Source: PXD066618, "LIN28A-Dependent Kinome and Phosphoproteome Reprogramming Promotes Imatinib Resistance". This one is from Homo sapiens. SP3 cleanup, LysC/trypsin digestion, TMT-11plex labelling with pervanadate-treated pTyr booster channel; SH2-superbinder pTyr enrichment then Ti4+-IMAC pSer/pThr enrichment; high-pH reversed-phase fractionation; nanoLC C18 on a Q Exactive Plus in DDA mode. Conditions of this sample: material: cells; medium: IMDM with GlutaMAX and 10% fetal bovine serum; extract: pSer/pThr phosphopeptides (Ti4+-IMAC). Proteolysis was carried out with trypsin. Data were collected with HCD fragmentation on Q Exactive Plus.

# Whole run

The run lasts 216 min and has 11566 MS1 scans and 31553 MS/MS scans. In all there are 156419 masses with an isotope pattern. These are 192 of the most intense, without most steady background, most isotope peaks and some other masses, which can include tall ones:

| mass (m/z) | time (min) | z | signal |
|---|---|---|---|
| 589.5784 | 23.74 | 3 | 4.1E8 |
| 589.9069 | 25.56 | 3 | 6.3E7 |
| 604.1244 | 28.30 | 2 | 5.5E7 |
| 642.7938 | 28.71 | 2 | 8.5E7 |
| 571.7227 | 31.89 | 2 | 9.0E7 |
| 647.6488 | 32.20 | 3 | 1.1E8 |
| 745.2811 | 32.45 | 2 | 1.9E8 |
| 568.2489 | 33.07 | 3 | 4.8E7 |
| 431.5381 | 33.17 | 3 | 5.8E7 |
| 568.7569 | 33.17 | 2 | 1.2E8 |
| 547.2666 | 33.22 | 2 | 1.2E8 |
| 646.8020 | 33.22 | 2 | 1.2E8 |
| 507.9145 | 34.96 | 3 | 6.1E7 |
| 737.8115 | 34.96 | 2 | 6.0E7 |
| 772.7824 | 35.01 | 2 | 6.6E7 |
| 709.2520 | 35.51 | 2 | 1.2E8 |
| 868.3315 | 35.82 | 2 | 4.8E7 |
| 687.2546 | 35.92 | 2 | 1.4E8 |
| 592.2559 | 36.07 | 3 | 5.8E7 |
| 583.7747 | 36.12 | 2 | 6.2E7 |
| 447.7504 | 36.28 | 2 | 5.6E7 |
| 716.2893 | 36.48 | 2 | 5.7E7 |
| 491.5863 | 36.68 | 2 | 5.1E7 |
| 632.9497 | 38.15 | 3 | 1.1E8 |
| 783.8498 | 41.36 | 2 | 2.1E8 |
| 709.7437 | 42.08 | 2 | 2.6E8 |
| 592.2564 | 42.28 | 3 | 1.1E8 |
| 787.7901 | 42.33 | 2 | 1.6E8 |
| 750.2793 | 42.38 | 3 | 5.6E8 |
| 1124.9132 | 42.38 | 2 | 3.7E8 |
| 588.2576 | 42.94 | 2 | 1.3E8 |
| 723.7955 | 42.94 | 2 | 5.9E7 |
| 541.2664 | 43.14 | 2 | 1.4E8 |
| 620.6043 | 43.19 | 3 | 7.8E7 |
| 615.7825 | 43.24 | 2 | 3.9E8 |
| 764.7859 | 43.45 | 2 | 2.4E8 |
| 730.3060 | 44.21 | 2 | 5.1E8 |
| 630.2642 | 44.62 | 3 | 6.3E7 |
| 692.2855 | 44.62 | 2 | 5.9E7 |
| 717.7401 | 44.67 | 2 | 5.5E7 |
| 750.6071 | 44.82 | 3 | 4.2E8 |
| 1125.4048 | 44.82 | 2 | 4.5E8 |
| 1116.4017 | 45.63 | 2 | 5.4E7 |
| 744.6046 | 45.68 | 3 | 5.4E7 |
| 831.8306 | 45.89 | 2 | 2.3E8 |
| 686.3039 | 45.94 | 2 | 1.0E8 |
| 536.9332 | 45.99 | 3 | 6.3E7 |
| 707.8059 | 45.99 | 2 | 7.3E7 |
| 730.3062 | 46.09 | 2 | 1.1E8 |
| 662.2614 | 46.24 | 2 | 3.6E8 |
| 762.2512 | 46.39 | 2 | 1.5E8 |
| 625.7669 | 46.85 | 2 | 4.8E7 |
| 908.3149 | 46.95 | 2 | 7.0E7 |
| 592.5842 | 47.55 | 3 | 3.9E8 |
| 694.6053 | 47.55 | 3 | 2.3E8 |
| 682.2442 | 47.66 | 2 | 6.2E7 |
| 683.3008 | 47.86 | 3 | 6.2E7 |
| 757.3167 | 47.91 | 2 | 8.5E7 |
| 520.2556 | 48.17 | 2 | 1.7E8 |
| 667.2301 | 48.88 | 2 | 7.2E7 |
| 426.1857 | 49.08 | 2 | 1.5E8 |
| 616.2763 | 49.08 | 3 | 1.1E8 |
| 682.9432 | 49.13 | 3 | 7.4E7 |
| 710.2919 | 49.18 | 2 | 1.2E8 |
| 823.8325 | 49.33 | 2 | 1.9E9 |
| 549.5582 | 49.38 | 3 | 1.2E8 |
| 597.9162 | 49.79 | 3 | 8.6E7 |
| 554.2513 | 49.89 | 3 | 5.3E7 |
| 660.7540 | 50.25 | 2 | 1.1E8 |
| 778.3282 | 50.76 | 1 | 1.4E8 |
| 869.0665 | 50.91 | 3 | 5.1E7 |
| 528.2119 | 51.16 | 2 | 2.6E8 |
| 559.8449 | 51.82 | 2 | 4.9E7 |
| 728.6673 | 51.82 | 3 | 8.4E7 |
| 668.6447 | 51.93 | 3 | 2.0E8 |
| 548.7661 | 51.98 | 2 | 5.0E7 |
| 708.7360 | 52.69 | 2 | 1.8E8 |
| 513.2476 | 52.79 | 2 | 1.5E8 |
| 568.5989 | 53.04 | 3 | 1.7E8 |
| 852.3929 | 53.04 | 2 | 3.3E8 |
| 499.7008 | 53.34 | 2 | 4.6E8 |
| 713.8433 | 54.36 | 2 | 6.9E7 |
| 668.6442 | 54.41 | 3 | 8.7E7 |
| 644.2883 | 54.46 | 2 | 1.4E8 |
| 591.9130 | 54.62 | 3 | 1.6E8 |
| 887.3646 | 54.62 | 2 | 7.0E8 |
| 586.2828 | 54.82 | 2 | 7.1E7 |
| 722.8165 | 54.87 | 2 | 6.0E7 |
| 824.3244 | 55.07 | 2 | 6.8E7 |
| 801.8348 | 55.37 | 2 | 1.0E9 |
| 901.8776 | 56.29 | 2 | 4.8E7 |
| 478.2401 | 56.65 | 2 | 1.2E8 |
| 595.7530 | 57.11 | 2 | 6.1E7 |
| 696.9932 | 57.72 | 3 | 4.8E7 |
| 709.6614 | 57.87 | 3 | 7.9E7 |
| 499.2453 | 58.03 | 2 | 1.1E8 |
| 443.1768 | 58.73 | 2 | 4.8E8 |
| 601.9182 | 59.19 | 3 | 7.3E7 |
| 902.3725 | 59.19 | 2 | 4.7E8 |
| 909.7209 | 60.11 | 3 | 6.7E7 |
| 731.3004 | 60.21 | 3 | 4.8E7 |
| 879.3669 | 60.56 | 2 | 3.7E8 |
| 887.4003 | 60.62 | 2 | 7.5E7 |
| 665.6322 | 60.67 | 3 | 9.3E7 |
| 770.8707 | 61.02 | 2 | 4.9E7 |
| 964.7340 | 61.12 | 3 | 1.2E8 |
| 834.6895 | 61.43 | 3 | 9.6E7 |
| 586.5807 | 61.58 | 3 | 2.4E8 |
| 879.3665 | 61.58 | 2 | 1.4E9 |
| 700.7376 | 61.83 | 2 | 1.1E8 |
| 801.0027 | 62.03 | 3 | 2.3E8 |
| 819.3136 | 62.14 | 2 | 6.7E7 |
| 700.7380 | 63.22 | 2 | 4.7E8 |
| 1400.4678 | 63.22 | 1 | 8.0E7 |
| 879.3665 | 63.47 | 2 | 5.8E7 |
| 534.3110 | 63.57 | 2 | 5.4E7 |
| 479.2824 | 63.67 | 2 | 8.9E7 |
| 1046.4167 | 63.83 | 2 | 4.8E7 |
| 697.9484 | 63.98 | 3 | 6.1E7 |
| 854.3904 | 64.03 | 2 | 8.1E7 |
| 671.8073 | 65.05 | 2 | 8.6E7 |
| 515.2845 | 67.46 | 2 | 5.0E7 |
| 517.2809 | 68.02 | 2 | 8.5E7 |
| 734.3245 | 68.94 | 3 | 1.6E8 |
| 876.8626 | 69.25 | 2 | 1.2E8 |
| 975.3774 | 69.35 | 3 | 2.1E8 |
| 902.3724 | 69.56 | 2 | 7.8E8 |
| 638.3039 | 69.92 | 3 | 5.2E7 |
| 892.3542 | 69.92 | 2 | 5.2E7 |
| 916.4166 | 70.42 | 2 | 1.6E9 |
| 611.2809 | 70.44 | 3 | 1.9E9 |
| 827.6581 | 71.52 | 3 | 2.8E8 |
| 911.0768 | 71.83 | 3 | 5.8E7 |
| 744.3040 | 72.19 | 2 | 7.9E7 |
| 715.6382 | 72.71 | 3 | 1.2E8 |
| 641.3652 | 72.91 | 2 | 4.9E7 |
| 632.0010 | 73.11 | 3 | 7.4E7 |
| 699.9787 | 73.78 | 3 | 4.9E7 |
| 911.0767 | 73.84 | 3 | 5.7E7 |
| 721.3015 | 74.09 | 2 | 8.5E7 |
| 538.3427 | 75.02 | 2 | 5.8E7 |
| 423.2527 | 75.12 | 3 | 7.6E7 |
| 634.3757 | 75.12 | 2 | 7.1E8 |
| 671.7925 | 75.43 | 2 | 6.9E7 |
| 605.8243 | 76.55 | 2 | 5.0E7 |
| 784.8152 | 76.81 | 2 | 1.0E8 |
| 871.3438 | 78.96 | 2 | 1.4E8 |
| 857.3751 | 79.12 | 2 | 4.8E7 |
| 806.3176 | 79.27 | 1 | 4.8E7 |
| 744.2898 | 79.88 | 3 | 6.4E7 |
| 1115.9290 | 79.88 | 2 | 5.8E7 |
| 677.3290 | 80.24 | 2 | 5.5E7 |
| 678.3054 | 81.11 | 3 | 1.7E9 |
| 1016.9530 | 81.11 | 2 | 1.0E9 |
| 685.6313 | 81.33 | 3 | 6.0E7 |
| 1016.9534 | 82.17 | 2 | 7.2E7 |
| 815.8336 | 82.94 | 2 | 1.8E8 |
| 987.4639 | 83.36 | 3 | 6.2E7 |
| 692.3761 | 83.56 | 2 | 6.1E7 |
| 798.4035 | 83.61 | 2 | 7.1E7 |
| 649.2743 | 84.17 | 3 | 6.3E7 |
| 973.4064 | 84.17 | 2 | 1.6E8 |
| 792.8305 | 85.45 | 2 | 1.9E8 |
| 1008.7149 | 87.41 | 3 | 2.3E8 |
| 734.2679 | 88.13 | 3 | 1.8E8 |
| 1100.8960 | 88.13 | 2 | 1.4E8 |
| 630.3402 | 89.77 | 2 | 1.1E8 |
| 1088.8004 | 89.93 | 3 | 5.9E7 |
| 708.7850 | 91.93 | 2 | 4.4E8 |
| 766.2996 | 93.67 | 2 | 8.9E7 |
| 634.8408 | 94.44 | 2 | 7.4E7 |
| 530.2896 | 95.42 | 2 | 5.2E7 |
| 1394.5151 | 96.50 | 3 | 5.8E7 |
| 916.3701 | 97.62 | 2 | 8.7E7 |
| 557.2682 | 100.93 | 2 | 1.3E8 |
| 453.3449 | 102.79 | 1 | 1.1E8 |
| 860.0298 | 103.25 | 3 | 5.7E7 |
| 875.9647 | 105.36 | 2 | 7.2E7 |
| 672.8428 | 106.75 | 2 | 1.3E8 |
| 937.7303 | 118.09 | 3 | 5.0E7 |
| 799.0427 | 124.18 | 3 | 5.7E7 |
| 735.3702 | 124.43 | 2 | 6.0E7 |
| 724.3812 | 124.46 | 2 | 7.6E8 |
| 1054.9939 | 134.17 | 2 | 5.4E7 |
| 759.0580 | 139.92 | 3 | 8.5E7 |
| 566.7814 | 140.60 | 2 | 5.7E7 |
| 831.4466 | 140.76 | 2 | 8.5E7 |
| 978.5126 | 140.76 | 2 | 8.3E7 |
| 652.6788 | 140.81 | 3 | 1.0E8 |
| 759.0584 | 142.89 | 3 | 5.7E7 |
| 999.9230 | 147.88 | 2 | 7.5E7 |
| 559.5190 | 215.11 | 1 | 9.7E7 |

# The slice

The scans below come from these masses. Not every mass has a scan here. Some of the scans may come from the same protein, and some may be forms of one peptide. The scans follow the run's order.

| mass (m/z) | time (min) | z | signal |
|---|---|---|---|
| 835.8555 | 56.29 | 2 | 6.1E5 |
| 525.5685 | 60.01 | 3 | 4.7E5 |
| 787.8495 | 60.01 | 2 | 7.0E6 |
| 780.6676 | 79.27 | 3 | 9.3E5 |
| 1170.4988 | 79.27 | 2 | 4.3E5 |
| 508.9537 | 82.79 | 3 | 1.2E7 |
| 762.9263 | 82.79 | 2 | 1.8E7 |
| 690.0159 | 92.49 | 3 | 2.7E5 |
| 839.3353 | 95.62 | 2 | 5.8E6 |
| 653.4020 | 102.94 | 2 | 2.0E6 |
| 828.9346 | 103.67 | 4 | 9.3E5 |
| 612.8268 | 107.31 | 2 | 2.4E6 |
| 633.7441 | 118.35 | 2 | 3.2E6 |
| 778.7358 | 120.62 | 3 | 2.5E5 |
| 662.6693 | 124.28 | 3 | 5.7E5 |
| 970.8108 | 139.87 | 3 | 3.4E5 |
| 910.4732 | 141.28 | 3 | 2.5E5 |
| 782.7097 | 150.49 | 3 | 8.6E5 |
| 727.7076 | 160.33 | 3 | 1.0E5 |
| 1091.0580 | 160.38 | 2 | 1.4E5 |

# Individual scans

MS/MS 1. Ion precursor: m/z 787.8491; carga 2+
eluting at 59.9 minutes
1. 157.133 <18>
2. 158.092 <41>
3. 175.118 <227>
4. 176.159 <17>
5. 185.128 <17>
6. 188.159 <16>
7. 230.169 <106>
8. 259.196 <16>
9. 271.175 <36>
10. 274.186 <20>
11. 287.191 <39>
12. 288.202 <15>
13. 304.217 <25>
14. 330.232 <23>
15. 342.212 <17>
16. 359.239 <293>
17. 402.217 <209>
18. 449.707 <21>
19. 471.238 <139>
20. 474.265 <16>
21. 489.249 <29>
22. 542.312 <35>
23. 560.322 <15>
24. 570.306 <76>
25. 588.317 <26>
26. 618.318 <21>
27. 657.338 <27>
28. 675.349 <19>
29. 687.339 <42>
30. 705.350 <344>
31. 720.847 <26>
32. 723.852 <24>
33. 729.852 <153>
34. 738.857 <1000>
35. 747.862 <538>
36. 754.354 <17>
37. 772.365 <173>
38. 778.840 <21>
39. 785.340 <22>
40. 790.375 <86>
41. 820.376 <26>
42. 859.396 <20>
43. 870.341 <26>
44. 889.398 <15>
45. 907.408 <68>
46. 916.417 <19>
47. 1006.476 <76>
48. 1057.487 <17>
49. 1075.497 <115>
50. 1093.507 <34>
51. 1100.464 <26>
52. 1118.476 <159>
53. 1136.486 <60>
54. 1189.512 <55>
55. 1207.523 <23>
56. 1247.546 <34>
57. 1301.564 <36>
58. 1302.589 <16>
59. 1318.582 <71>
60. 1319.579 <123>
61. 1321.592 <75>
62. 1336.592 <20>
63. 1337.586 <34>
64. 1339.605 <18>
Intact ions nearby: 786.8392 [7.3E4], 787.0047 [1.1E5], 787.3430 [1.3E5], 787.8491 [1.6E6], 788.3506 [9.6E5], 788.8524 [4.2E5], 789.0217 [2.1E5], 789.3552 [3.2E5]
Proposed peptide: [TMT6plex]-GDS[Phospho]VSDSGSDALR (prob. 98%)
Peak assignments:
m/z 157.13: int(AL-CO)
m/z 158.09: y1-NH3
m/z 175.12: y1
m/z 185.13: int(AL)
m/z 230.17: intact tag
m/z 259.20: a1
m/z 271.18: y2-NH3
m/z 287.19: b1
m/z 288.20: y2
m/z 342.21: y3-NH3
m/z 359.24: y3
m/z 402.22: b2
m/z 471.24: b3-H3PO4
m/z 474.27: y4
m/z 570.31: b4-H3PO4
m/z 618.32: y6
m/z 657.34: b5-H3PO4
m/z 687.34: y7-H2O
m/z 705.35: y7
m/z 738.86: prec-H3PO4 2+
m/z 772.37: b6-H3PO4
m/z 778.84: prec-H2O 2+
m/z 820.38: y8
m/z 859.40: b7-H3PO4
m/z 870.34: b6
m/z 889.40: y9-H2O
m/z 907.41: y9
m/z 916.42: b8-H3PO4
m/z 1006.48: y10
m/z 1075.50: y11-H3PO4
m/z 1118.48: b10-H3PO4
m/z 1189.51: b11-H3PO4
m/z 1302.59: b12-H3PO4

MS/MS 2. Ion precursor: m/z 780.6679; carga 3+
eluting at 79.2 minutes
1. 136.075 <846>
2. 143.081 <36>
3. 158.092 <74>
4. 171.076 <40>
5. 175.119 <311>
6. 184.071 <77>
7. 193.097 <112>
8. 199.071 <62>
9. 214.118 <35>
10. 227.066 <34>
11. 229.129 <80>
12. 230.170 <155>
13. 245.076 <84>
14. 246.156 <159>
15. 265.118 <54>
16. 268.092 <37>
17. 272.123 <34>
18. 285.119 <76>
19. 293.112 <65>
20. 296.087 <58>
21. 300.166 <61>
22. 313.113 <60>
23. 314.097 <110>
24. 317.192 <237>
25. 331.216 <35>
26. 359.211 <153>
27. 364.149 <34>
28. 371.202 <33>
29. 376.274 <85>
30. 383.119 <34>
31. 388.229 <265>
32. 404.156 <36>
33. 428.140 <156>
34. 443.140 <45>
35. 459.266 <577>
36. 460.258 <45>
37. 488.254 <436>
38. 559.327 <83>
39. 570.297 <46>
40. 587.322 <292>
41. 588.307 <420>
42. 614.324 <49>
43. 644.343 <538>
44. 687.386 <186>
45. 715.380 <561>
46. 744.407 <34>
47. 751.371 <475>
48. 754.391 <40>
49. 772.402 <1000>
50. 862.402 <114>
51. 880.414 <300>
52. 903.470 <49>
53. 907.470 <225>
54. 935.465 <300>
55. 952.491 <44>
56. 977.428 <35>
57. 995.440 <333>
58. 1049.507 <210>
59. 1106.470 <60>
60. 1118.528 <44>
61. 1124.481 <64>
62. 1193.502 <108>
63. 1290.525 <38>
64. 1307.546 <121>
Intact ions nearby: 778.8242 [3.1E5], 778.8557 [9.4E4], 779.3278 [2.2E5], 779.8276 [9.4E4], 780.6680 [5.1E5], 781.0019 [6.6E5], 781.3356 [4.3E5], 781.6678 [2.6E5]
Proposed peptide: [TMT6plex]-EEVGAGYNS[Phospho]EDEYEAAAAR (prob. 99%)
Peak assignments:
m/z 136.08: imm. Y
m/z 143.08: int(AA)
m/z 158.09: y1-NH3
m/z 175.12: y1
m/z 214.12: int(AAA)
m/z 227.07: int(ED-H2O)
m/z 229.13: y2-NH3
m/z 230.17: intact tag
m/z 245.08: int(ED)
m/z 246.16: y2
m/z 265.12: int(EY-CO)
m/z 272.12: int(EAA)
m/z 293.11: int(EY)
m/z 300.17: y3-NH3
m/z 317.19: y3
m/z 331.22: a1
m/z 359.21: b1
m/z 364.15: int(YEA)
m/z 371.20: y4-NH3
m/z 388.23: y4
m/z 459.27: y5
m/z 460.26: a2
m/z 488.25: b2
m/z 559.33: a3
m/z 570.30: y6-H2O
m/z 587.32: b3
m/z 588.31: y6
m/z 644.34: b4
m/z 687.39: a5
m/z 715.38: b5
m/z 744.41: a6
m/z 751.37: y7
m/z 754.39: b6-H2O
m/z 772.40: b6
m/z 862.40: y8-H2O
m/z 880.41: y8
m/z 907.47: a7
m/z 935.47: b7
m/z 977.43: y9-H2O
m/z 995.44: y9
m/z 1049.51: b8
m/z 1106.47: y10-H2O
m/z 1118.53: b9-H3PO4
m/z 1124.48: y10
m/z 1193.50: y11-H3PO4
m/z 1307.55: y12-H3PO4

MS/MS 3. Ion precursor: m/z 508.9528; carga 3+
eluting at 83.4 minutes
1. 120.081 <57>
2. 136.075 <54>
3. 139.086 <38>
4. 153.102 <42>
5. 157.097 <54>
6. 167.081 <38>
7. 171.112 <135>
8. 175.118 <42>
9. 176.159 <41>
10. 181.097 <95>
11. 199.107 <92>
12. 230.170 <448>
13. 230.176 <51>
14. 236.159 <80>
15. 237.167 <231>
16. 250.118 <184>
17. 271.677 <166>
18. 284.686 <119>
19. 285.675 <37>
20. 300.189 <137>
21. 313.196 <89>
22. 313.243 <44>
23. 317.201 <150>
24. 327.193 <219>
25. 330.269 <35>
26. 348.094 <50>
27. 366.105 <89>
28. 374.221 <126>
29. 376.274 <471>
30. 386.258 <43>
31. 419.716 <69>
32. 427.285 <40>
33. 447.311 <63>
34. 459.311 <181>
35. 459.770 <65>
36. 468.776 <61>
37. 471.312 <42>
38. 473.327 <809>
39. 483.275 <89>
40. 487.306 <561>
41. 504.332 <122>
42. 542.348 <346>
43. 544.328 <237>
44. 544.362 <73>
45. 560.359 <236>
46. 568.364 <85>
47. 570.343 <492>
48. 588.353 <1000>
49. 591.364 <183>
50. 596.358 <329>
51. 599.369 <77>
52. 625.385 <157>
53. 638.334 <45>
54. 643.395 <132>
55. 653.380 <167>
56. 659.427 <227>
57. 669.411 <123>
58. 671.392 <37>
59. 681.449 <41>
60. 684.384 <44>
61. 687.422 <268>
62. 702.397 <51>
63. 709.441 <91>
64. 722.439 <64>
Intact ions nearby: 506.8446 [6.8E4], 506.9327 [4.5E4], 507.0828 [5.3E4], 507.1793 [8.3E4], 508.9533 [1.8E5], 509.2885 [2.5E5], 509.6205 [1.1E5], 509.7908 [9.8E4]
Proposed peptide: [TMT6plex]-SGLTVPTS[Phospho]PK[TMT6plex] (prob. 85%); or [TMT6plex]-SGLTVPT[Phospho]SPK[TMT6plex] (prob. 15%)
The doubt is over which residue is modified.
Peak assignments (best match):
m/z 171.11: int(GL)
m/z 181.10: int(PT-H2O)
m/z 199.11: int(PT)
m/z 230.17: intact tag
m/z 237.17: y2 2+
m/z 271.68: y3-H3PO4 2+
m/z 317.20: b1
m/z 348.09: int(PTS[Phospho]-H2O)
m/z 366.11: int(PTS[Phospho])
m/z 374.22: b2
m/z 376.27: y1
m/z 419.72: y5 2+
m/z 459.31: a3
m/z 473.33: y2
m/z 487.31: b3
m/z 542.35: y3-H3PO4
m/z 560.36: a4
m/z 570.34: b4-H2O
m/z 588.35: b4
m/z 643.40: y4-H3PO4
m/z 659.43: a5
m/z 669.41: b5-H2O
m/z 687.42: b5

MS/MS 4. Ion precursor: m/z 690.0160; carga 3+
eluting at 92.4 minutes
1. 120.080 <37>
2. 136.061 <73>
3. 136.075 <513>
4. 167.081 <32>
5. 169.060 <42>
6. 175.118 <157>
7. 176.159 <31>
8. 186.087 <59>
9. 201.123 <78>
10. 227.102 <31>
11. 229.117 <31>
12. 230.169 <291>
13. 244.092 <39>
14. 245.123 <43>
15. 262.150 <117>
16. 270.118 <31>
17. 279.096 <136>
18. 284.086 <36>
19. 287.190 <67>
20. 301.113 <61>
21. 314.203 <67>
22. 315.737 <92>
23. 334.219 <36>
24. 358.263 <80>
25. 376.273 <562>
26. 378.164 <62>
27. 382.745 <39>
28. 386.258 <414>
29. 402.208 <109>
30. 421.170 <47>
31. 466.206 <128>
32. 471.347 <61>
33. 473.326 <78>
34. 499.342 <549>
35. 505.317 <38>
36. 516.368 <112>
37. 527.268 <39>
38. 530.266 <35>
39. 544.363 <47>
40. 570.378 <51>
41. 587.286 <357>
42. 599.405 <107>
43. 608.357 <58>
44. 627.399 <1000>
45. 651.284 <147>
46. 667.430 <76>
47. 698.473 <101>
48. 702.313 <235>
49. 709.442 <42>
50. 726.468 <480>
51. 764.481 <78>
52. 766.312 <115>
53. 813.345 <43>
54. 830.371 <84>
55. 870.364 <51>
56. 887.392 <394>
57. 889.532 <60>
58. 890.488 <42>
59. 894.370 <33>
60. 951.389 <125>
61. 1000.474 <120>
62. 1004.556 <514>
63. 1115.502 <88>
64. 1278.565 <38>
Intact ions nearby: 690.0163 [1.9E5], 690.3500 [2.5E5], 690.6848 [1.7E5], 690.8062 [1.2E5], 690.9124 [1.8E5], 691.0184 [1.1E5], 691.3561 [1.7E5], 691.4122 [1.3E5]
Proposed peptide: [TMT6plex]-GVIQVYDLGQDGQGM[Oxidation]SR (prob. 99%)
Peak assignments:
m/z 136.08: imm. Y
m/z 175.12: y1
m/z 186.09: int(GQ)
m/z 201.12: int(DL-CO)
m/z 229.12: int(DL)
m/z 230.17: intact tag
m/z 244.09: int(QD)
m/z 245.12: y2-NH3
m/z 262.15: y2
m/z 279.10: int(YD)
m/z 287.19: b1
m/z 301.11: int(GQD)
m/z 358.26: a2
m/z 378.16: int(VYD)
m/z 386.26: b2
m/z 402.21: y4-CH4SO
m/z 466.21: y4
m/z 471.35: a3
m/z 499.34: b3
m/z 530.27: y5-CH4SO
m/z 587.29: y6-CH4SO
m/z 599.41: a4
m/z 627.40: b4
m/z 651.28: y6
m/z 698.47: a5
m/z 702.31: y7-CH4SO
m/z 709.44: b5-NH3
m/z 726.47: b5
m/z 766.31: y7
m/z 830.37: y8-CH4SO
m/z 887.39: y9-CH4SO
m/z 889.53: b6
m/z 894.37: y8
m/z 951.39: y9
m/z 1000.47: y10-CH4SO
m/z 1004.56: b7
m/z 1115.50: y11-CH4SO
m/z 1278.57: y12-CH4SO

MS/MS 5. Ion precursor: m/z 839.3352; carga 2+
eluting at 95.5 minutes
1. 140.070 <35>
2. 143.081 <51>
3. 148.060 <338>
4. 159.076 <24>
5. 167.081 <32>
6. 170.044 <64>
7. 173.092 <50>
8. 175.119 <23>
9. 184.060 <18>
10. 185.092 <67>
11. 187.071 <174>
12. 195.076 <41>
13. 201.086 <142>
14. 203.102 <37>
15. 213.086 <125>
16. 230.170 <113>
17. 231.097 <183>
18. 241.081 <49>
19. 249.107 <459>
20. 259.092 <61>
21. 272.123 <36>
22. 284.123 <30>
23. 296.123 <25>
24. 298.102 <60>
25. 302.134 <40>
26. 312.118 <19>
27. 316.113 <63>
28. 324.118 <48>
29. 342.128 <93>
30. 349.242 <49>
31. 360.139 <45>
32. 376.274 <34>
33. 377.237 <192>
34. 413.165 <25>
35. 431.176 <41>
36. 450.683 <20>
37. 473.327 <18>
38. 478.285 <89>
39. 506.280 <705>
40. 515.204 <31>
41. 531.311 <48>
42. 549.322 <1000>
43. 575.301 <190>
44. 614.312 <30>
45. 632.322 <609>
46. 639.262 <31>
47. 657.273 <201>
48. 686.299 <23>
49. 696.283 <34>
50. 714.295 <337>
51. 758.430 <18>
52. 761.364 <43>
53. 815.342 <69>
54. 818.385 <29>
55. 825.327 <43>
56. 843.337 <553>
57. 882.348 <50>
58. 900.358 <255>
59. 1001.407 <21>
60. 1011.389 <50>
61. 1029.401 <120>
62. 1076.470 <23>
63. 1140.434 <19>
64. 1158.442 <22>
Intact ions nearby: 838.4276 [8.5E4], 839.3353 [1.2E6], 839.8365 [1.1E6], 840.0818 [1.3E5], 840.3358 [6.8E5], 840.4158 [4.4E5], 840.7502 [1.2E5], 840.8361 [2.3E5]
Proposed peptide: [TMT6plex]-FEC[Trioxidation]GEGEEAAETE (prob. 90%)
Peak assignments:
m/z 143.08: int(AA)
m/z 148.06: y1
m/z 159.08: int(GE-CO)
m/z 173.09: int(EA-CO)
m/z 187.07: int(GE)
m/z 201.09: int(EA)
m/z 230.17: intact tag
m/z 231.10: y2-H2O
m/z 241.08: int(EE-H2O)
m/z 249.11: y2
m/z 259.09: int(EE)
m/z 272.12: int(EAA)
m/z 284.12: int(AET-H2O)
m/z 298.10: int(EGE-H2O)
m/z 302.13: int(AET)
m/z 316.11: int(EGE)
m/z 349.24: a1
m/z 360.14: y3-H2O
m/z 377.24: b1
m/z 431.18: y4-H2O
m/z 478.29: a2
m/z 506.28: b2
m/z 639.26: b3-H2O
m/z 657.27: b3
m/z 686.30: a4
m/z 696.28: b4-H2O
m/z 714.30: b4
m/z 815.34: a5
m/z 825.33: b5-H2O
m/z 843.34: b5
m/z 882.35: b6-H2O
m/z 900.36: b6
m/z 1001.41: a7
m/z 1011.39: b7-H2O
m/z 1029.40: b7
m/z 1140.43: b8-H2O
m/z 1158.44: b8

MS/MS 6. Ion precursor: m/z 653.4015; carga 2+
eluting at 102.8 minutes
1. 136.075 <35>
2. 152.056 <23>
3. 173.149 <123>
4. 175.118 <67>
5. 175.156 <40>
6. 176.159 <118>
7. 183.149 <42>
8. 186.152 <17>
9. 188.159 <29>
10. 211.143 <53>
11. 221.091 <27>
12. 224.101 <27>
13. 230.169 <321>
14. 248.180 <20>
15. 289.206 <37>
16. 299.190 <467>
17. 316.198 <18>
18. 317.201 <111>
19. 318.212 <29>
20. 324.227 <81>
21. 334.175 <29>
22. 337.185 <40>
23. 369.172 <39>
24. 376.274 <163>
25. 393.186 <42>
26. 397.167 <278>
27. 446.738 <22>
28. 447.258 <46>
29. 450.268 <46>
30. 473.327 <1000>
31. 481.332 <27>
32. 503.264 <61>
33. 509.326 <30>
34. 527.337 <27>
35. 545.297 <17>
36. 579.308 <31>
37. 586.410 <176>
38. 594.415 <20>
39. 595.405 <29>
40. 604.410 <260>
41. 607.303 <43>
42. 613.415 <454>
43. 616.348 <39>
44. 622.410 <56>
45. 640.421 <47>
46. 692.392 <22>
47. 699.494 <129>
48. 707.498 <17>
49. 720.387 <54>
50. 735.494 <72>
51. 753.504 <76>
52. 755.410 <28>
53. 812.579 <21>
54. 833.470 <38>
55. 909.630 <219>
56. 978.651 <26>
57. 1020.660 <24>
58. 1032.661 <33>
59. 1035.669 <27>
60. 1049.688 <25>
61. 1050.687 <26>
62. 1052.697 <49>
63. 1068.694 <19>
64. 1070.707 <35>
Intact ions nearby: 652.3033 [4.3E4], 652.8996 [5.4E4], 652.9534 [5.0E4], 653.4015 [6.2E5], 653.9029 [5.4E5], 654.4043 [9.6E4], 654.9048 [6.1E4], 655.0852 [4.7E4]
Proposed peptide: [TMT6plex]-S[Phospho]PILLPK[TMT6plex] (prob. 99%)
Peak assignments:
m/z 183.15: int(PI-CO)
m/z 211.14: int(PI)
m/z 230.17: intact tag
m/z 324.23: int(PIL)
m/z 369.17: a1
m/z 376.27: y1
m/z 397.17: b1
m/z 473.33: y2
m/z 509.33: b3-H3PO4
m/z 579.31: a3
m/z 586.41: y3
m/z 604.41: prec-H3PO4 2+
m/z 607.30: b3
m/z 622.41: b4-H3PO4
m/z 692.39: a4
m/z 699.49: y4
m/z 720.39: b4
m/z 735.49: b5-H3PO4
m/z 812.58: y5
m/z 833.47: b5
m/z 909.63: y6

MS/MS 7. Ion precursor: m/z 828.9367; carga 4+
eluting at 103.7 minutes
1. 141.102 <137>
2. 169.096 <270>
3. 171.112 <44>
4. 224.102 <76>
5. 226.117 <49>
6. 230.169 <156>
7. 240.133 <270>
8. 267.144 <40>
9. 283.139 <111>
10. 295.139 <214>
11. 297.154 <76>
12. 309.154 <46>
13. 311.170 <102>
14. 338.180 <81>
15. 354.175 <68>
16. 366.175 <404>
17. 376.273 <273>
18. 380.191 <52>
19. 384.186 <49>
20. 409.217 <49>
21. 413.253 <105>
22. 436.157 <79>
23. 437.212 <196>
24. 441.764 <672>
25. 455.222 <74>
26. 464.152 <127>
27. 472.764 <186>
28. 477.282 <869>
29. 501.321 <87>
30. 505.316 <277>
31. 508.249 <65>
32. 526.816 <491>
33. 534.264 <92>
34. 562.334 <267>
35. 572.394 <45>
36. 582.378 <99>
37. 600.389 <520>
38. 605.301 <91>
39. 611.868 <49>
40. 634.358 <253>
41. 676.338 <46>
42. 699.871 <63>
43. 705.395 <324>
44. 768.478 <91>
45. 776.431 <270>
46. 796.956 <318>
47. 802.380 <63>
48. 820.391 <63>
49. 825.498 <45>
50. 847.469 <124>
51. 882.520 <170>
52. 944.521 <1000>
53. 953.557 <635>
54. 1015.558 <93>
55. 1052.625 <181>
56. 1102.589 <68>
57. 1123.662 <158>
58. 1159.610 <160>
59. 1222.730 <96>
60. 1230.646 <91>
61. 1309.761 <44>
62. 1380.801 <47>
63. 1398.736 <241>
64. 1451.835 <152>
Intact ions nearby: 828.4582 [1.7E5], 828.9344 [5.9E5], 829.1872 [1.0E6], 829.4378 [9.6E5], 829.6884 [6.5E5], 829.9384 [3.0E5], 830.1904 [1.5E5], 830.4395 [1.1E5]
Proposed peptide: [TMT6plex]-LASVPAGGAVAVSAAPGS[Phospho]AAPAAGSAPAAAEEK[TMT6plex] (prob. 99%)
Peak assignments:
m/z 141.10: int(PA-CO)
m/z 169.10: int(PA)
m/z 171.11: int(AV)
m/z 226.12: int(PAG)
m/z 230.17: intact tag
m/z 240.13: int(AAP)
m/z 283.14: int(PAGG)
m/z 297.15: int(AAPG)
m/z 311.17: int(AAPA)
m/z 354.18: int(PAGGA)
m/z 376.27: y1
m/z 384.19: int(PAAGS)
m/z 455.22: int(PAAGSA)
m/z 464.15: int(PGS[Phospho]AA)
m/z 472.76: y7 2+
m/z 501.32: b3
m/z 505.32: y2
m/z 572.39: a4
m/z 582.38: b4-H2O
m/z 600.39: b4
m/z 634.36: y3
m/z 699.87: y13 2+
m/z 705.40: y4
m/z 768.48: b6
m/z 776.43: y5
m/z 825.50: b7
m/z 847.47: y6
m/z 882.52: b8
m/z 944.52: y7
m/z 953.56: b9
m/z 1015.56: y8
m/z 1052.63: b10
m/z 1102.59: y9
m/z 1123.66: b11
m/z 1159.61: y10
m/z 1222.73: b12
m/z 1230.65: y11
m/z 1309.76: b13
m/z 1380.80: b14
m/z 1398.74: y13
m/z 1451.84: b15

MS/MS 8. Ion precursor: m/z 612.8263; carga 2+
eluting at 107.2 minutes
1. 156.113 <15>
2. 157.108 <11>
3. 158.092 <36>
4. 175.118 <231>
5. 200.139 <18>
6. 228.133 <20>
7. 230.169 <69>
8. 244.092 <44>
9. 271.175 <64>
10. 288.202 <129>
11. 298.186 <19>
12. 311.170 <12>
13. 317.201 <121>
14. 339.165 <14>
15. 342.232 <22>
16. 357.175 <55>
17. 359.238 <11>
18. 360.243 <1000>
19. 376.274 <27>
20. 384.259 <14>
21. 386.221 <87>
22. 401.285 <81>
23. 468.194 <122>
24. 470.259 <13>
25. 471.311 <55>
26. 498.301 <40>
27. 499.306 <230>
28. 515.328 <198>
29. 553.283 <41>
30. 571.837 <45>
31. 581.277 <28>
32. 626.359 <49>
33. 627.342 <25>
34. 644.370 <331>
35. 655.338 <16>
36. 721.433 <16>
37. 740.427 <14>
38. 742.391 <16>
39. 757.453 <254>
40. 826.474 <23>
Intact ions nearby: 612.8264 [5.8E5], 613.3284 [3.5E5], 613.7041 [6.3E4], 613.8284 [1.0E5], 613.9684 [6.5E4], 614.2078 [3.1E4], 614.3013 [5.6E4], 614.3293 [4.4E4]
Proposed peptide: [TMT6plex]-SC[Trioxidation]IENILR (prob. 90%)
Peak assignments:
m/z 157.11: y1-H2O
m/z 158.09: y1-NH3
m/z 175.12: y1
m/z 200.14: int(NI-CO)
m/z 228.13: int(NI)
m/z 230.17: intact tag
m/z 244.09: int(EN)
m/z 271.18: y2-NH3
m/z 288.20: y2
m/z 317.20: b1
m/z 339.17: int(IEN-H2O)
m/z 357.18: int(IEN)
m/z 384.26: y3-NH3
m/z 401.29: y3
m/z 468.19: b2
m/z 470.26: int(IENI)
m/z 498.30: y4-NH3
m/z 515.33: y4
m/z 553.28: a3
m/z 581.28: b3
m/z 626.36: y5-H2O
m/z 627.34: y5-NH3
m/z 644.37: y5
m/z 740.43: y6-NH3
m/z 757.45: y6

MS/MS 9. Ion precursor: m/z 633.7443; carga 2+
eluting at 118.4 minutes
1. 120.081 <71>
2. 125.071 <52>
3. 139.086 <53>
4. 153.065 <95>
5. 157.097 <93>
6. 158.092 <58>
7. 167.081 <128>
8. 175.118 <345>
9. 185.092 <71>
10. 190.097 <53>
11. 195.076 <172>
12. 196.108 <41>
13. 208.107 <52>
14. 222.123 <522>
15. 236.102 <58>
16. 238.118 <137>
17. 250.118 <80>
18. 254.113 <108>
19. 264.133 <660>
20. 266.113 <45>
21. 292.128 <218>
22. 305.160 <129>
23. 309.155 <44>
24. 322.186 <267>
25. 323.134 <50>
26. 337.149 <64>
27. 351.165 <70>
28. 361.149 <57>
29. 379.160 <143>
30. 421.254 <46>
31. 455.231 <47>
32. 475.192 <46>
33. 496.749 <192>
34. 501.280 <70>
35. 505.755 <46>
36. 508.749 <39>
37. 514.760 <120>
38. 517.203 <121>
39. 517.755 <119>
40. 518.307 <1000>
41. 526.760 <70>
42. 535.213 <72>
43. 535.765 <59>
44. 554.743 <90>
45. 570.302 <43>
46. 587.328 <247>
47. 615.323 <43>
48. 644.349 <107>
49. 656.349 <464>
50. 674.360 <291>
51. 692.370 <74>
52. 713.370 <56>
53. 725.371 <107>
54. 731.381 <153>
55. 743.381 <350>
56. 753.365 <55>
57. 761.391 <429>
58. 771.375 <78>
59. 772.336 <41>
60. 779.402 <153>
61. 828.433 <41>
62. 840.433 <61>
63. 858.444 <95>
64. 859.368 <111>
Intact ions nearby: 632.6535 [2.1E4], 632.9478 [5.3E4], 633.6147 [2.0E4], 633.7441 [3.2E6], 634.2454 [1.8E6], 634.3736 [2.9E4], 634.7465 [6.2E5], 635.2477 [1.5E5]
Proposed peptide: [Acetyl]-TS[Phospho]PSSS[Phospho]PVFR (prob. 85%); or [Acetyl]-T[Phospho]SPSSS[Phospho]PVFR (prob. 10%)
The doubt is over which residue is modified.
Peak assignments (best match):
m/z 120.08: imm. F
m/z 158.09: y1-NH3
m/z 175.12: y1
m/z 305.16: y2-NH3
m/z 322.19: y2
m/z 421.25: y3
m/z 501.28: y4-NH3
m/z 518.31: y4
m/z 587.33: y5-H3PO4
m/z 674.36: y6-H3PO4
m/z 761.39: y7-H3PO4
m/z 772.34: y6
m/z 858.44: y8-H3PO4
m/z 859.37: y7

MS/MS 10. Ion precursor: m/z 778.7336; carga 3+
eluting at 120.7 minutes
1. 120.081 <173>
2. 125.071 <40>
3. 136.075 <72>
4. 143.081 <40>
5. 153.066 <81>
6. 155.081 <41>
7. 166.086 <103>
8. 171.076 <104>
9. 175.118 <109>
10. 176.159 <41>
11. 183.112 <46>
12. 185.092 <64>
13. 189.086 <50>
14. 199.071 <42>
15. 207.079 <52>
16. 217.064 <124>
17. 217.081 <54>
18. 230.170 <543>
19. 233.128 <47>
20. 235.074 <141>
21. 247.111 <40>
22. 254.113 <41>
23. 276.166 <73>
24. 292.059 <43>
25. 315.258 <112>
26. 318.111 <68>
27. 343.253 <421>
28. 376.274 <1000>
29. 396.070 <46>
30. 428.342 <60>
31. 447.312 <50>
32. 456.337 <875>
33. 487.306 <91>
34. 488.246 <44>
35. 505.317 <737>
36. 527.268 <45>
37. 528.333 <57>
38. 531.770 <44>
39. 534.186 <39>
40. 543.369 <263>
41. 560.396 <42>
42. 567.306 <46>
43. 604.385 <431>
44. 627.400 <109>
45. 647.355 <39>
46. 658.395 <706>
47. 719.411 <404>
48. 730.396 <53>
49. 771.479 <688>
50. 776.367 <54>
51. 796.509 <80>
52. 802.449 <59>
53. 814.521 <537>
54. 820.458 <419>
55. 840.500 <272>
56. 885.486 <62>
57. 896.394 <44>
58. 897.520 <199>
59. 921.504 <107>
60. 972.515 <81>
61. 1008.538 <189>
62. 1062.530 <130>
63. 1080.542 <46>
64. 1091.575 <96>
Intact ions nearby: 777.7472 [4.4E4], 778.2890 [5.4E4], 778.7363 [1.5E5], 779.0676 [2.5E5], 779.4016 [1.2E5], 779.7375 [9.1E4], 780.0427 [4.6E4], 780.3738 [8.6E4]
Proposed peptide: [TMT6plex]-LLSDLC[Trioxidation]GTVM[Oxidation]STTDVEK[TMT6plex] (prob. 85%)
Peak assignments:
m/z 171.08: int(ST-H2O)
m/z 189.09: int(ST)
m/z 199.07: int(TD-H2O)
m/z 207.08: int(M[Oxidation]S-CO)
m/z 217.06: int(M[Oxidation]S-H2O)
m/z 217.08: int(TD)
m/z 230.17: intact tag
m/z 235.07: int(M[Oxidation]S)
m/z 247.11: int(VM[Oxidation])
m/z 315.26: a1
m/z 343.25: b1
m/z 376.27: y1
m/z 428.34: a2
m/z 456.34: b2
m/z 487.31: y2-H2O
m/z 505.32: y2
m/z 543.37: b3
m/z 604.39: y3
m/z 658.40: b4
m/z 719.41: y4
m/z 771.48: b5
m/z 802.45: y5-H2O
m/z 820.46: y5
m/z 921.50: y6
m/z 1008.54: y7
m/z 1062.53: b8-H2O
m/z 1080.54: b8
m/z 1091.58: y8-CH4SO

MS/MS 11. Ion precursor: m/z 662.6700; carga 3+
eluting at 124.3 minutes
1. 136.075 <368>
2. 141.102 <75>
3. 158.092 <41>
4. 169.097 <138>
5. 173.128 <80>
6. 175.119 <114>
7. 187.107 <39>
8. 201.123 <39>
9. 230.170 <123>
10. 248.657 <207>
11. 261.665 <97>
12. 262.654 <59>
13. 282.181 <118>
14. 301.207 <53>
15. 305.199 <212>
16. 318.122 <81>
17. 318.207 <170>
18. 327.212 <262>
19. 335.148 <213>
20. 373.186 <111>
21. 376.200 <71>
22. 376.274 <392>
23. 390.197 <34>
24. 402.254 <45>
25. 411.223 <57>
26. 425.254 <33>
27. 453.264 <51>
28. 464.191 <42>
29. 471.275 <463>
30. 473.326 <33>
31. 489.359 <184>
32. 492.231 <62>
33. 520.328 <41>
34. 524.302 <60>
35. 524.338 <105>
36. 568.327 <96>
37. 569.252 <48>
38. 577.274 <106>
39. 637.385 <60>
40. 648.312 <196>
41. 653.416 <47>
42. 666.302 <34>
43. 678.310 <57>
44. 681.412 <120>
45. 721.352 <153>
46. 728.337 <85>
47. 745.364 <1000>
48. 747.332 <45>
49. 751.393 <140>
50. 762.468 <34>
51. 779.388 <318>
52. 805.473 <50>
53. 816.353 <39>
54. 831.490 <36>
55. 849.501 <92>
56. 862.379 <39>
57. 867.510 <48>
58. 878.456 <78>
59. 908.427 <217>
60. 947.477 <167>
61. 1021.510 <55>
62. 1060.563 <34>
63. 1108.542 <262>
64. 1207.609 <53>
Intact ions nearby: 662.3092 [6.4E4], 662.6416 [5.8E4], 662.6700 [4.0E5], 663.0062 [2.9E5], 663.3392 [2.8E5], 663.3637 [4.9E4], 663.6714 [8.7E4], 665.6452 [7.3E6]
Proposed peptide: [TMT6plex]-ATS[Phospho]PLVSLYPALEC[Carbamidomethyl]R (prob. 98%)
Peak assignments:
m/z 136.08: imm. Y
m/z 141.10: int(PA-CO)
m/z 158.09: y1-NH3
m/z 169.10: int(PA)
m/z 173.13: int(SL-CO)
m/z 175.12: y1
m/z 187.11: int(VS)
m/z 201.12: int(SL)
m/z 230.17: intact tag
m/z 282.18: int(PAL)
m/z 301.21: b1
m/z 318.12: y2-NH3
m/z 335.15: y2
m/z 373.19: y6 2+
m/z 402.25: b2
m/z 411.22: int(PALE)
m/z 464.19: y3
m/z 471.28: b3-H3PO4
m/z 568.33: b4-H3PO4
m/z 569.25: b3
m/z 577.27: y4
m/z 648.31: y5
m/z 666.30: b4
m/z 681.41: b5-H3PO4
m/z 728.34: y6-NH3
m/z 745.36: y6
m/z 751.39: a5
m/z 779.39: b5
m/z 867.51: b7-H3PO4
m/z 878.46: b6
m/z 908.43: y7
m/z 947.48: b7-H2O
m/z 1021.51: y8
m/z 1060.56: b8-H2O
m/z 1108.54: y9
m/z 1207.61: y10

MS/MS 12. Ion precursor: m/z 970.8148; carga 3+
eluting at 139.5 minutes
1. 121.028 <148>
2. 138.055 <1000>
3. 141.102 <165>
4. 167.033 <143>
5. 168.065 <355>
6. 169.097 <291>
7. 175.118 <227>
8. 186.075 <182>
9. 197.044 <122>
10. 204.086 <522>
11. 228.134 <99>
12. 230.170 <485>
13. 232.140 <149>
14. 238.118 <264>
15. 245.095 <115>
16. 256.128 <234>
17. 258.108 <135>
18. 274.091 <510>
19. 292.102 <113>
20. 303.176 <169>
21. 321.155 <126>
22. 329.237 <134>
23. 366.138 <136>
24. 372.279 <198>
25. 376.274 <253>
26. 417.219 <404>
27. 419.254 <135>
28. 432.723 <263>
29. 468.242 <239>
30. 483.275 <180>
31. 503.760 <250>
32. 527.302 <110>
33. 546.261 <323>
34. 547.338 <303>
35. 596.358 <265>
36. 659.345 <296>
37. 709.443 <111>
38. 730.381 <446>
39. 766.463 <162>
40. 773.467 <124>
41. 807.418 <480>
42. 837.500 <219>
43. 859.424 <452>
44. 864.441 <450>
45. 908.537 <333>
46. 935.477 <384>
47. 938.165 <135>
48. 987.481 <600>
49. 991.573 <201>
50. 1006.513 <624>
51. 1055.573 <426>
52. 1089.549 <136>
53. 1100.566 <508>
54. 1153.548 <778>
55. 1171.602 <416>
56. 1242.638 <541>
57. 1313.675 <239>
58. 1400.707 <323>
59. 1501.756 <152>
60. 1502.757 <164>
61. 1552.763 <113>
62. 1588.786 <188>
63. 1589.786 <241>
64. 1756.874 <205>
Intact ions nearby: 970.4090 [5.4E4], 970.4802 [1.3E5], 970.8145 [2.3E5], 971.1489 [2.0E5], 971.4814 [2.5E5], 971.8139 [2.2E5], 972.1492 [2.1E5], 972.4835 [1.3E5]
Proposed peptide: [TMT6plex]-PSS[Phospho]LLGAAM[Oxidation]PASTSAAALQEALENAGR as its M+1 isotope (prob. 60%); or [TMT6plex]-PS[Phospho]SLLGAAM[Oxidation]PASTSAAALQEALENAGR as its M+1 isotope (prob. 35%)
The doubt is over which residue is modified.
Peak assignments (best match):
m/z 141.10: int(PA-CO)
m/z 169.10: int(PA)
m/z 175.12: y1
m/z 230.17: intact tag
m/z 232.14: y2
m/z 238.12: int(PAS-H2O)
m/z 245.10: int(M[Oxidation]P)
m/z 256.13: int(PAS)
m/z 258.11: int(QE)
m/z 303.18: y3
m/z 417.22: y4
m/z 483.28: b3-H3PO4
m/z 546.26: y5
m/z 596.36: b4-H3PO4
m/z 659.35: y6
m/z 709.44: b5-H3PO4
m/z 730.38: y7
m/z 766.46: b6-H3PO4
m/z 807.42: b5
m/z 837.50: b7-H3PO4
m/z 859.42: y8
m/z 864.44: b6
m/z 908.54: b8-H3PO4
m/z 935.48: b7
m/z 987.48: y9
m/z 1006.51: b8
m/z 1055.57: b9-H3PO4
m/z 1089.55: b9-CH4SO
m/z 1100.57: y10
m/z 1153.55: b9
m/z 1171.60: y11
m/z 1242.64: y12
m/z 1313.68: y13
m/z 1400.71: y14
m/z 1501.76: y15
m/z 1502.76: y15 13C
m/z 1588.79: y16
m/z 1589.79: y16 13C
m/z 1756.87: y18

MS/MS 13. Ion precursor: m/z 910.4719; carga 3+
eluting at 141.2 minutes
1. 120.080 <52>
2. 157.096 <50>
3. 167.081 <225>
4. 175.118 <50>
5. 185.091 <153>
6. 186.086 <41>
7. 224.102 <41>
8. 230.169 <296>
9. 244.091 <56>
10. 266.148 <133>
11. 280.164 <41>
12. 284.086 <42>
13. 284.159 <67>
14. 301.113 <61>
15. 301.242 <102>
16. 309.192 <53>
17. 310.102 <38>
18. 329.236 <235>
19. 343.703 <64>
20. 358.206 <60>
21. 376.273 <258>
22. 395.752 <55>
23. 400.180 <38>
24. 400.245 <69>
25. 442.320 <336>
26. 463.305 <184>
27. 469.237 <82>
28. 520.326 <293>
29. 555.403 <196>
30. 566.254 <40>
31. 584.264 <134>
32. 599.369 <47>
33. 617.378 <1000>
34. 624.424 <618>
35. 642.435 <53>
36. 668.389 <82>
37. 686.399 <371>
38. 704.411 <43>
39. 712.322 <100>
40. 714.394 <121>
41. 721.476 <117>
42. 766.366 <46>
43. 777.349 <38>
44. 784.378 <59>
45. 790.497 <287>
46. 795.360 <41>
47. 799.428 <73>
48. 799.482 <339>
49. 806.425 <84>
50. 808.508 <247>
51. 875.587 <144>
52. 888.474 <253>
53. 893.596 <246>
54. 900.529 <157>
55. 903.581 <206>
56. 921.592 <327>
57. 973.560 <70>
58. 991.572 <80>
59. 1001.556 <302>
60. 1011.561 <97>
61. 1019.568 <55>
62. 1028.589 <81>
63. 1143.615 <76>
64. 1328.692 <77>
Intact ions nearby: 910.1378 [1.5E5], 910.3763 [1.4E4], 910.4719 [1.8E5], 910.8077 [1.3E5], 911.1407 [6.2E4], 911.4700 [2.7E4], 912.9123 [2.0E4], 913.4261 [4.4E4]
Proposed peptide: [TMT6plex]-VLLS[Phospho]PSIPSVGQDQTLS[Phospho]PGSK[TMT6plex] as its M+1 isotope (prob. 95%); or [TMT6plex]-VLLSPS[Phospho]IPSVGQDQTLS[Phospho]PGSK[TMT6plex] as its M+1 isotope (prob. 5%)
The doubt is over which residue is modified.
Peak assignments (best match):
m/z 157.10: int(VG)
m/z 167.08: int(PS-H2O)
m/z 185.09: int(PS)
m/z 186.09: int(GQ)
m/z 230.17: intact tag
m/z 244.09: int(QD)
m/z 266.15: int(PSV-H2O)
m/z 284.16: int(PSV)
m/z 301.11: int(GQD)
m/z 301.24: a1
m/z 309.19: y4 2+
m/z 329.24: b1
m/z 343.70: y5-H3PO4 2+
m/z 376.27: y1
m/z 400.18: int(VGQD)
m/z 400.25: y6-H3PO4 2+
m/z 442.32: b2
m/z 463.31: y2
m/z 469.24: int(PSVGQ)
m/z 520.33: y3
m/z 555.40: b3
m/z 584.26: int(PSVGQD)
m/z 599.37: y4-H2O
m/z 617.38: y4
m/z 624.42: b4-H3PO4
m/z 686.40: y5-H3PO4
m/z 721.48: b5-H3PO4
m/z 766.37: y5-H2O
m/z 784.38: y5
m/z 799.48: y6-H3PO4
m/z 806.43: y14-H3PO4 2+
m/z 808.51: b6-H3PO4
m/z 888.47: b6-H2O
m/z 900.53: y7-H3PO4
m/z 921.59: b7-H3PO4
m/z 991.57: a7
m/z 1001.56: b7-H2O
m/z 1019.57: b7
m/z 1028.59: y8-H3PO4
m/z 1143.62: y9-H3PO4
m/z 1328.69: y11-H3PO4

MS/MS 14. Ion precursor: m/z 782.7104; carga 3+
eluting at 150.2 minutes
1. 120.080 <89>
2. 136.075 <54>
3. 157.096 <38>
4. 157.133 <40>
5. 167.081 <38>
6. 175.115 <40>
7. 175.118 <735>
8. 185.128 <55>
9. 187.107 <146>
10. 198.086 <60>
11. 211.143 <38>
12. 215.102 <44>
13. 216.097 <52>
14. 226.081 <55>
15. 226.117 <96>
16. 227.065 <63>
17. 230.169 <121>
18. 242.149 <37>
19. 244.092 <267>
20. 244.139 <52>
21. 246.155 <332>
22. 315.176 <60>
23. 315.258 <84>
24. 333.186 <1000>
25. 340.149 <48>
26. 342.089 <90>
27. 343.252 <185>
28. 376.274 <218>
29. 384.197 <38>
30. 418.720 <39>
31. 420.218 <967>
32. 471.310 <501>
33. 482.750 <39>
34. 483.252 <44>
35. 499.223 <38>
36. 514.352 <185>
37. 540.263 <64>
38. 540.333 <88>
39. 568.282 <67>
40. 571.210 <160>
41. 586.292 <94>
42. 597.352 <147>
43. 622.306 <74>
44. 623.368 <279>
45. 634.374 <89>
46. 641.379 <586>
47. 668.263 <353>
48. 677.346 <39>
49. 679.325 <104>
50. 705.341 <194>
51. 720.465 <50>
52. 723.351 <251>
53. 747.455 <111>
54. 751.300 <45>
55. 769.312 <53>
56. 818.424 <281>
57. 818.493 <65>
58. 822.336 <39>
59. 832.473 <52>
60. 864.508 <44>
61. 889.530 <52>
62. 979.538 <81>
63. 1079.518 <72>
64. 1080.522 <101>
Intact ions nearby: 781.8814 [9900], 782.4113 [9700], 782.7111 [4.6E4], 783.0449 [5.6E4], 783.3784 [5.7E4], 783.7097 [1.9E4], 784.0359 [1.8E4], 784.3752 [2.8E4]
Proposed peptide: unassigned

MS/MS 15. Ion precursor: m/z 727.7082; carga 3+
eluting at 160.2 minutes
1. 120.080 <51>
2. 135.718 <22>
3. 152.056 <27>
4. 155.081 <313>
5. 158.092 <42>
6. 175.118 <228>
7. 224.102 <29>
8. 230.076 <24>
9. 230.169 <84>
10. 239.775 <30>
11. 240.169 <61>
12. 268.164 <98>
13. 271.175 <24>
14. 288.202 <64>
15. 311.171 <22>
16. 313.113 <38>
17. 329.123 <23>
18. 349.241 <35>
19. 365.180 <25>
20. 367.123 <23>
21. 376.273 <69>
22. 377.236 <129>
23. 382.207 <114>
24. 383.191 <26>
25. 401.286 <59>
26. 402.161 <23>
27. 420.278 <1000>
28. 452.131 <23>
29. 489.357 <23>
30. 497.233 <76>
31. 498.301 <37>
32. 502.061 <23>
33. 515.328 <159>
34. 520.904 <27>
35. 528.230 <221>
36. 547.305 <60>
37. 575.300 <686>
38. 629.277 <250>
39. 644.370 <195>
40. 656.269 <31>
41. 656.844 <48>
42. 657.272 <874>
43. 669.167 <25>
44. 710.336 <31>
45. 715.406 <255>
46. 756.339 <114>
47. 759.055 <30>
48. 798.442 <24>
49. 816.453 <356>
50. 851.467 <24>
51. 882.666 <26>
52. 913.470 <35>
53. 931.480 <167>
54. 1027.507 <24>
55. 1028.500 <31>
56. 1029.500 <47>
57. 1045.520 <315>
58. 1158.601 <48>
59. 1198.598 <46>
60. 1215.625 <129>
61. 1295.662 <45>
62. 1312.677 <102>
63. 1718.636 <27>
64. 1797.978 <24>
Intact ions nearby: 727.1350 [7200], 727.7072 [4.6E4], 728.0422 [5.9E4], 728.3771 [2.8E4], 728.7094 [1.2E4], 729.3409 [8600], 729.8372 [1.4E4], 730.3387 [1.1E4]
Proposed peptide: [TMT6plex]-FC[Trioxidation]EVIPGLNDTAENLLR (prob. 90%)
Peak assignments:
m/z 120.08: imm. F
m/z 155.08: int(PG)
m/z 158.09: y1-NH3
m/z 175.12: y1
m/z 230.08: int(ND)
m/z 230.17: intact tag
m/z 268.16: int(IPG)
m/z 271.18: y2-NH3
m/z 288.20: y2
m/z 349.24: a1
m/z 377.24: b1
m/z 382.21: int(PGLN)
m/z 401.29: y3
m/z 402.16: int(NDTA)
m/z 497.23: int(PGLND)
m/z 498.30: y4-NH3
m/z 515.33: y4
m/z 528.23: b2
m/z 629.28: a3
m/z 644.37: y5
m/z 656.84: y12 2+
m/z 657.27: b3
m/z 715.41: y6
m/z 756.34: b4
m/z 798.44: y7-H2O
m/z 816.45: y7
m/z 913.47: y8-H2O
m/z 931.48: y8
m/z 1027.51: y9-H2O
m/z 1028.50: y9-NH3
m/z 1045.52: y9
m/z 1158.60: y10
m/z 1198.60: y11-NH3
m/z 1215.63: y11
m/z 1295.66: y12-NH3
m/z 1312.68: y12

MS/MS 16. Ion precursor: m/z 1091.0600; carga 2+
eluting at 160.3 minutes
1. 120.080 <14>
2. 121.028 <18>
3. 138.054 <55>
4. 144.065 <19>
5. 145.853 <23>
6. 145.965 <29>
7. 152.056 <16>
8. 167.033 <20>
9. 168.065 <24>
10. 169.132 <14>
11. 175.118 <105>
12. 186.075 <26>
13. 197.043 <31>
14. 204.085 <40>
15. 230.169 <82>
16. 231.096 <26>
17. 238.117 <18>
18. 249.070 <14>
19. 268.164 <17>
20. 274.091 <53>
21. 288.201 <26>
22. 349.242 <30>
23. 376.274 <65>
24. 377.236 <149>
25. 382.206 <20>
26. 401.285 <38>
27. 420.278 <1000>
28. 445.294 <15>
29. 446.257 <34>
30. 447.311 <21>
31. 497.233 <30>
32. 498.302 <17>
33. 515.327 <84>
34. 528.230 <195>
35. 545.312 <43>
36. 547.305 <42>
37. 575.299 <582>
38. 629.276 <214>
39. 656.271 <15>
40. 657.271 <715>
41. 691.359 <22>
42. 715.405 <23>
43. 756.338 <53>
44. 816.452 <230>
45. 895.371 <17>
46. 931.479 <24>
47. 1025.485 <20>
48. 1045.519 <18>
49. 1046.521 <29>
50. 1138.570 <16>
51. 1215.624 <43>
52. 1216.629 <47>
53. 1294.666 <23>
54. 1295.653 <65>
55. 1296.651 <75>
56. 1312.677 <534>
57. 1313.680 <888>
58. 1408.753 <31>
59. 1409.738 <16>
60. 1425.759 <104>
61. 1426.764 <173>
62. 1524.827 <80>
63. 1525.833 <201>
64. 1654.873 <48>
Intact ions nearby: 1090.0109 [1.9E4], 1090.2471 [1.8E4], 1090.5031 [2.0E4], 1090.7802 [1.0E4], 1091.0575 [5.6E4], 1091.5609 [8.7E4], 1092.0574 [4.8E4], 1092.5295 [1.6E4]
The same neutral mass as scan 15, in a different charge state and at about the same time. The peaks in common include that scan's y3, y4, y6, y7, y8, y9, y11 and y12.
Proposed peptide: [TMT6plex]-FC[Trioxidation]EVIPGLNDTAENLLR (prob. 90%)
Peak assignments:
m/z 120.08: imm. F
m/z 175.12: y1
m/z 230.17: intact tag
m/z 268.16: int(IPG)
m/z 288.20: y2
m/z 349.24: a1
m/z 377.24: b1
m/z 382.21: int(PGLN)
m/z 401.29: y3
m/z 497.23: int(PGLND)
m/z 498.30: y4-NH3
m/z 515.33: y4
m/z 528.23: b2
m/z 629.28: a3
m/z 657.27: b3
m/z 715.41: y6
m/z 756.34: b4
m/z 816.45: y7
m/z 931.48: y8
m/z 1045.52: y9
m/z 1215.62: y11
m/z 1216.63: y11 13C
m/z 1294.67: y12-H2O
m/z 1295.65: y12-NH3
m/z 1296.65: y12-NH3 13C
m/z 1312.68: y12
m/z 1425.76: y13
m/z 1426.76: y13 13C
m/z 1524.83: y14

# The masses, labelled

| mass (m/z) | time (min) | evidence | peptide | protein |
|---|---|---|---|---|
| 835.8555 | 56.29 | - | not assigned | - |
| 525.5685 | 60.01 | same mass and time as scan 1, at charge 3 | [TMT6plex]-GDS[Phospho]VSDSGSDALR | PDCD4 |
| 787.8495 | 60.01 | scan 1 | [TMT6plex]-GDS[Phospho]VSDSGSDALR | PDCD4 |
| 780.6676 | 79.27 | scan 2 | [TMT6plex]-EEVGAGYNS[Phospho]EDEYEAAAAR | OTUD5 |
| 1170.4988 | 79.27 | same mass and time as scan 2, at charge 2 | [TMT6plex]-EEVGAGYNS[Phospho]EDEYEAAAAR | OTUD5 |
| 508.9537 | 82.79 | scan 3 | [TMT6plex]-SGLTVPTS[Phospho]PK[TMT6plex] (site uncertain) | PDCD4 |
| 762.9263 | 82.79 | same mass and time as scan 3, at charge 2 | [TMT6plex]-SGLTVPTS[Phospho]PK[TMT6plex] (site uncertain) | PDCD4 |
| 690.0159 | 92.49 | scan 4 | [TMT6plex]-GVIQVYDLGQDGQGM[Oxidation]SR | NUP155 |
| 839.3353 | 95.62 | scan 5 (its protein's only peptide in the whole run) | [TMT6plex]-FEC[Trioxidation]GEGEEAAETE | TSFM (rests on one peptide) |
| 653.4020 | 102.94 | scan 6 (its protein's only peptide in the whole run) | [TMT6plex]-S[Phospho]PILLPK[TMT6plex] | BICD2 (rests on one peptide) |
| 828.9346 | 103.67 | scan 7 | [TMT6plex]-LASVPAGGAVAVSAAPGS[Phospho]AAPAAGSAPAAAEEK[TMT6plex] | RPLP2 |
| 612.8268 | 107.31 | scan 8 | [TMT6plex]-SC[Trioxidation]IENILR | ISYNA1 |
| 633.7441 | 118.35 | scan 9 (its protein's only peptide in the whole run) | [Acetyl]-TS[Phospho]PSSS[Phospho]PVFR (site uncertain) | TRPV2 (rests on one peptide) |
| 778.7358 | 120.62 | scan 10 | [TMT6plex]-LLSDLC[Trioxidation]GTVM[Oxidation]STTDVEK[TMT6plex] | PDCD4 |
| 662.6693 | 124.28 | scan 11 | [TMT6plex]-ATS[Phospho]PLVSLYPALEC[Carbamidomethyl]R | OTUD5 |
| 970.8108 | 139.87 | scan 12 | [TMT6plex]-PSS[Phospho]LLGAAM[Oxidation]PASTSAAALQEALENAGR as its M+1 isotope (site uncertain) | NUP155 |
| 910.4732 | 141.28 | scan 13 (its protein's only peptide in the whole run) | [TMT6plex]-VLLS[Phospho]PSIPSVGQDQTLS[Phospho]PGSK[TMT6plex] as its M+1 isotope (site uncertain) | TP53BP2 (rests on one peptide) |
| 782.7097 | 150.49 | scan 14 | not assigned | - |
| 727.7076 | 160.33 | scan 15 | [TMT6plex]-FC[Trioxidation]EVIPGLNDTAENLLR | ISYNA1 |
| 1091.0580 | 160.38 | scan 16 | [TMT6plex]-FC[Trioxidation]EVIPGLNDTAENLLR | ISYNA1 |

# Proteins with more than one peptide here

- Scans 1, 3 and 10: 3 peptides of Programmed cell death protein 4 (PDCD4, Q53EL6). These scans cover residues 74-96 and 222-238 of its 469 residues.
- Scans 2 and 11: 2 peptides of OTU domain-containing protein 5 (OTUD5, Q96G74). These scans cover residues 169-187 and 506-520 of its 571 residues.
- Scans 4 and 12: 2 peptides of Nuclear pore complex protein Nup155 (NUP155, O75694). These scans cover residues 2-28 and 298-314 of its 1391 residues.
- Scans 8, 15 and 16: 2 peptides of Inositol-3-phosphate synthase 1 (ISYNA1, Q9NPH2). These scans cover residues 234-250 and 484-491 of its 558 residues.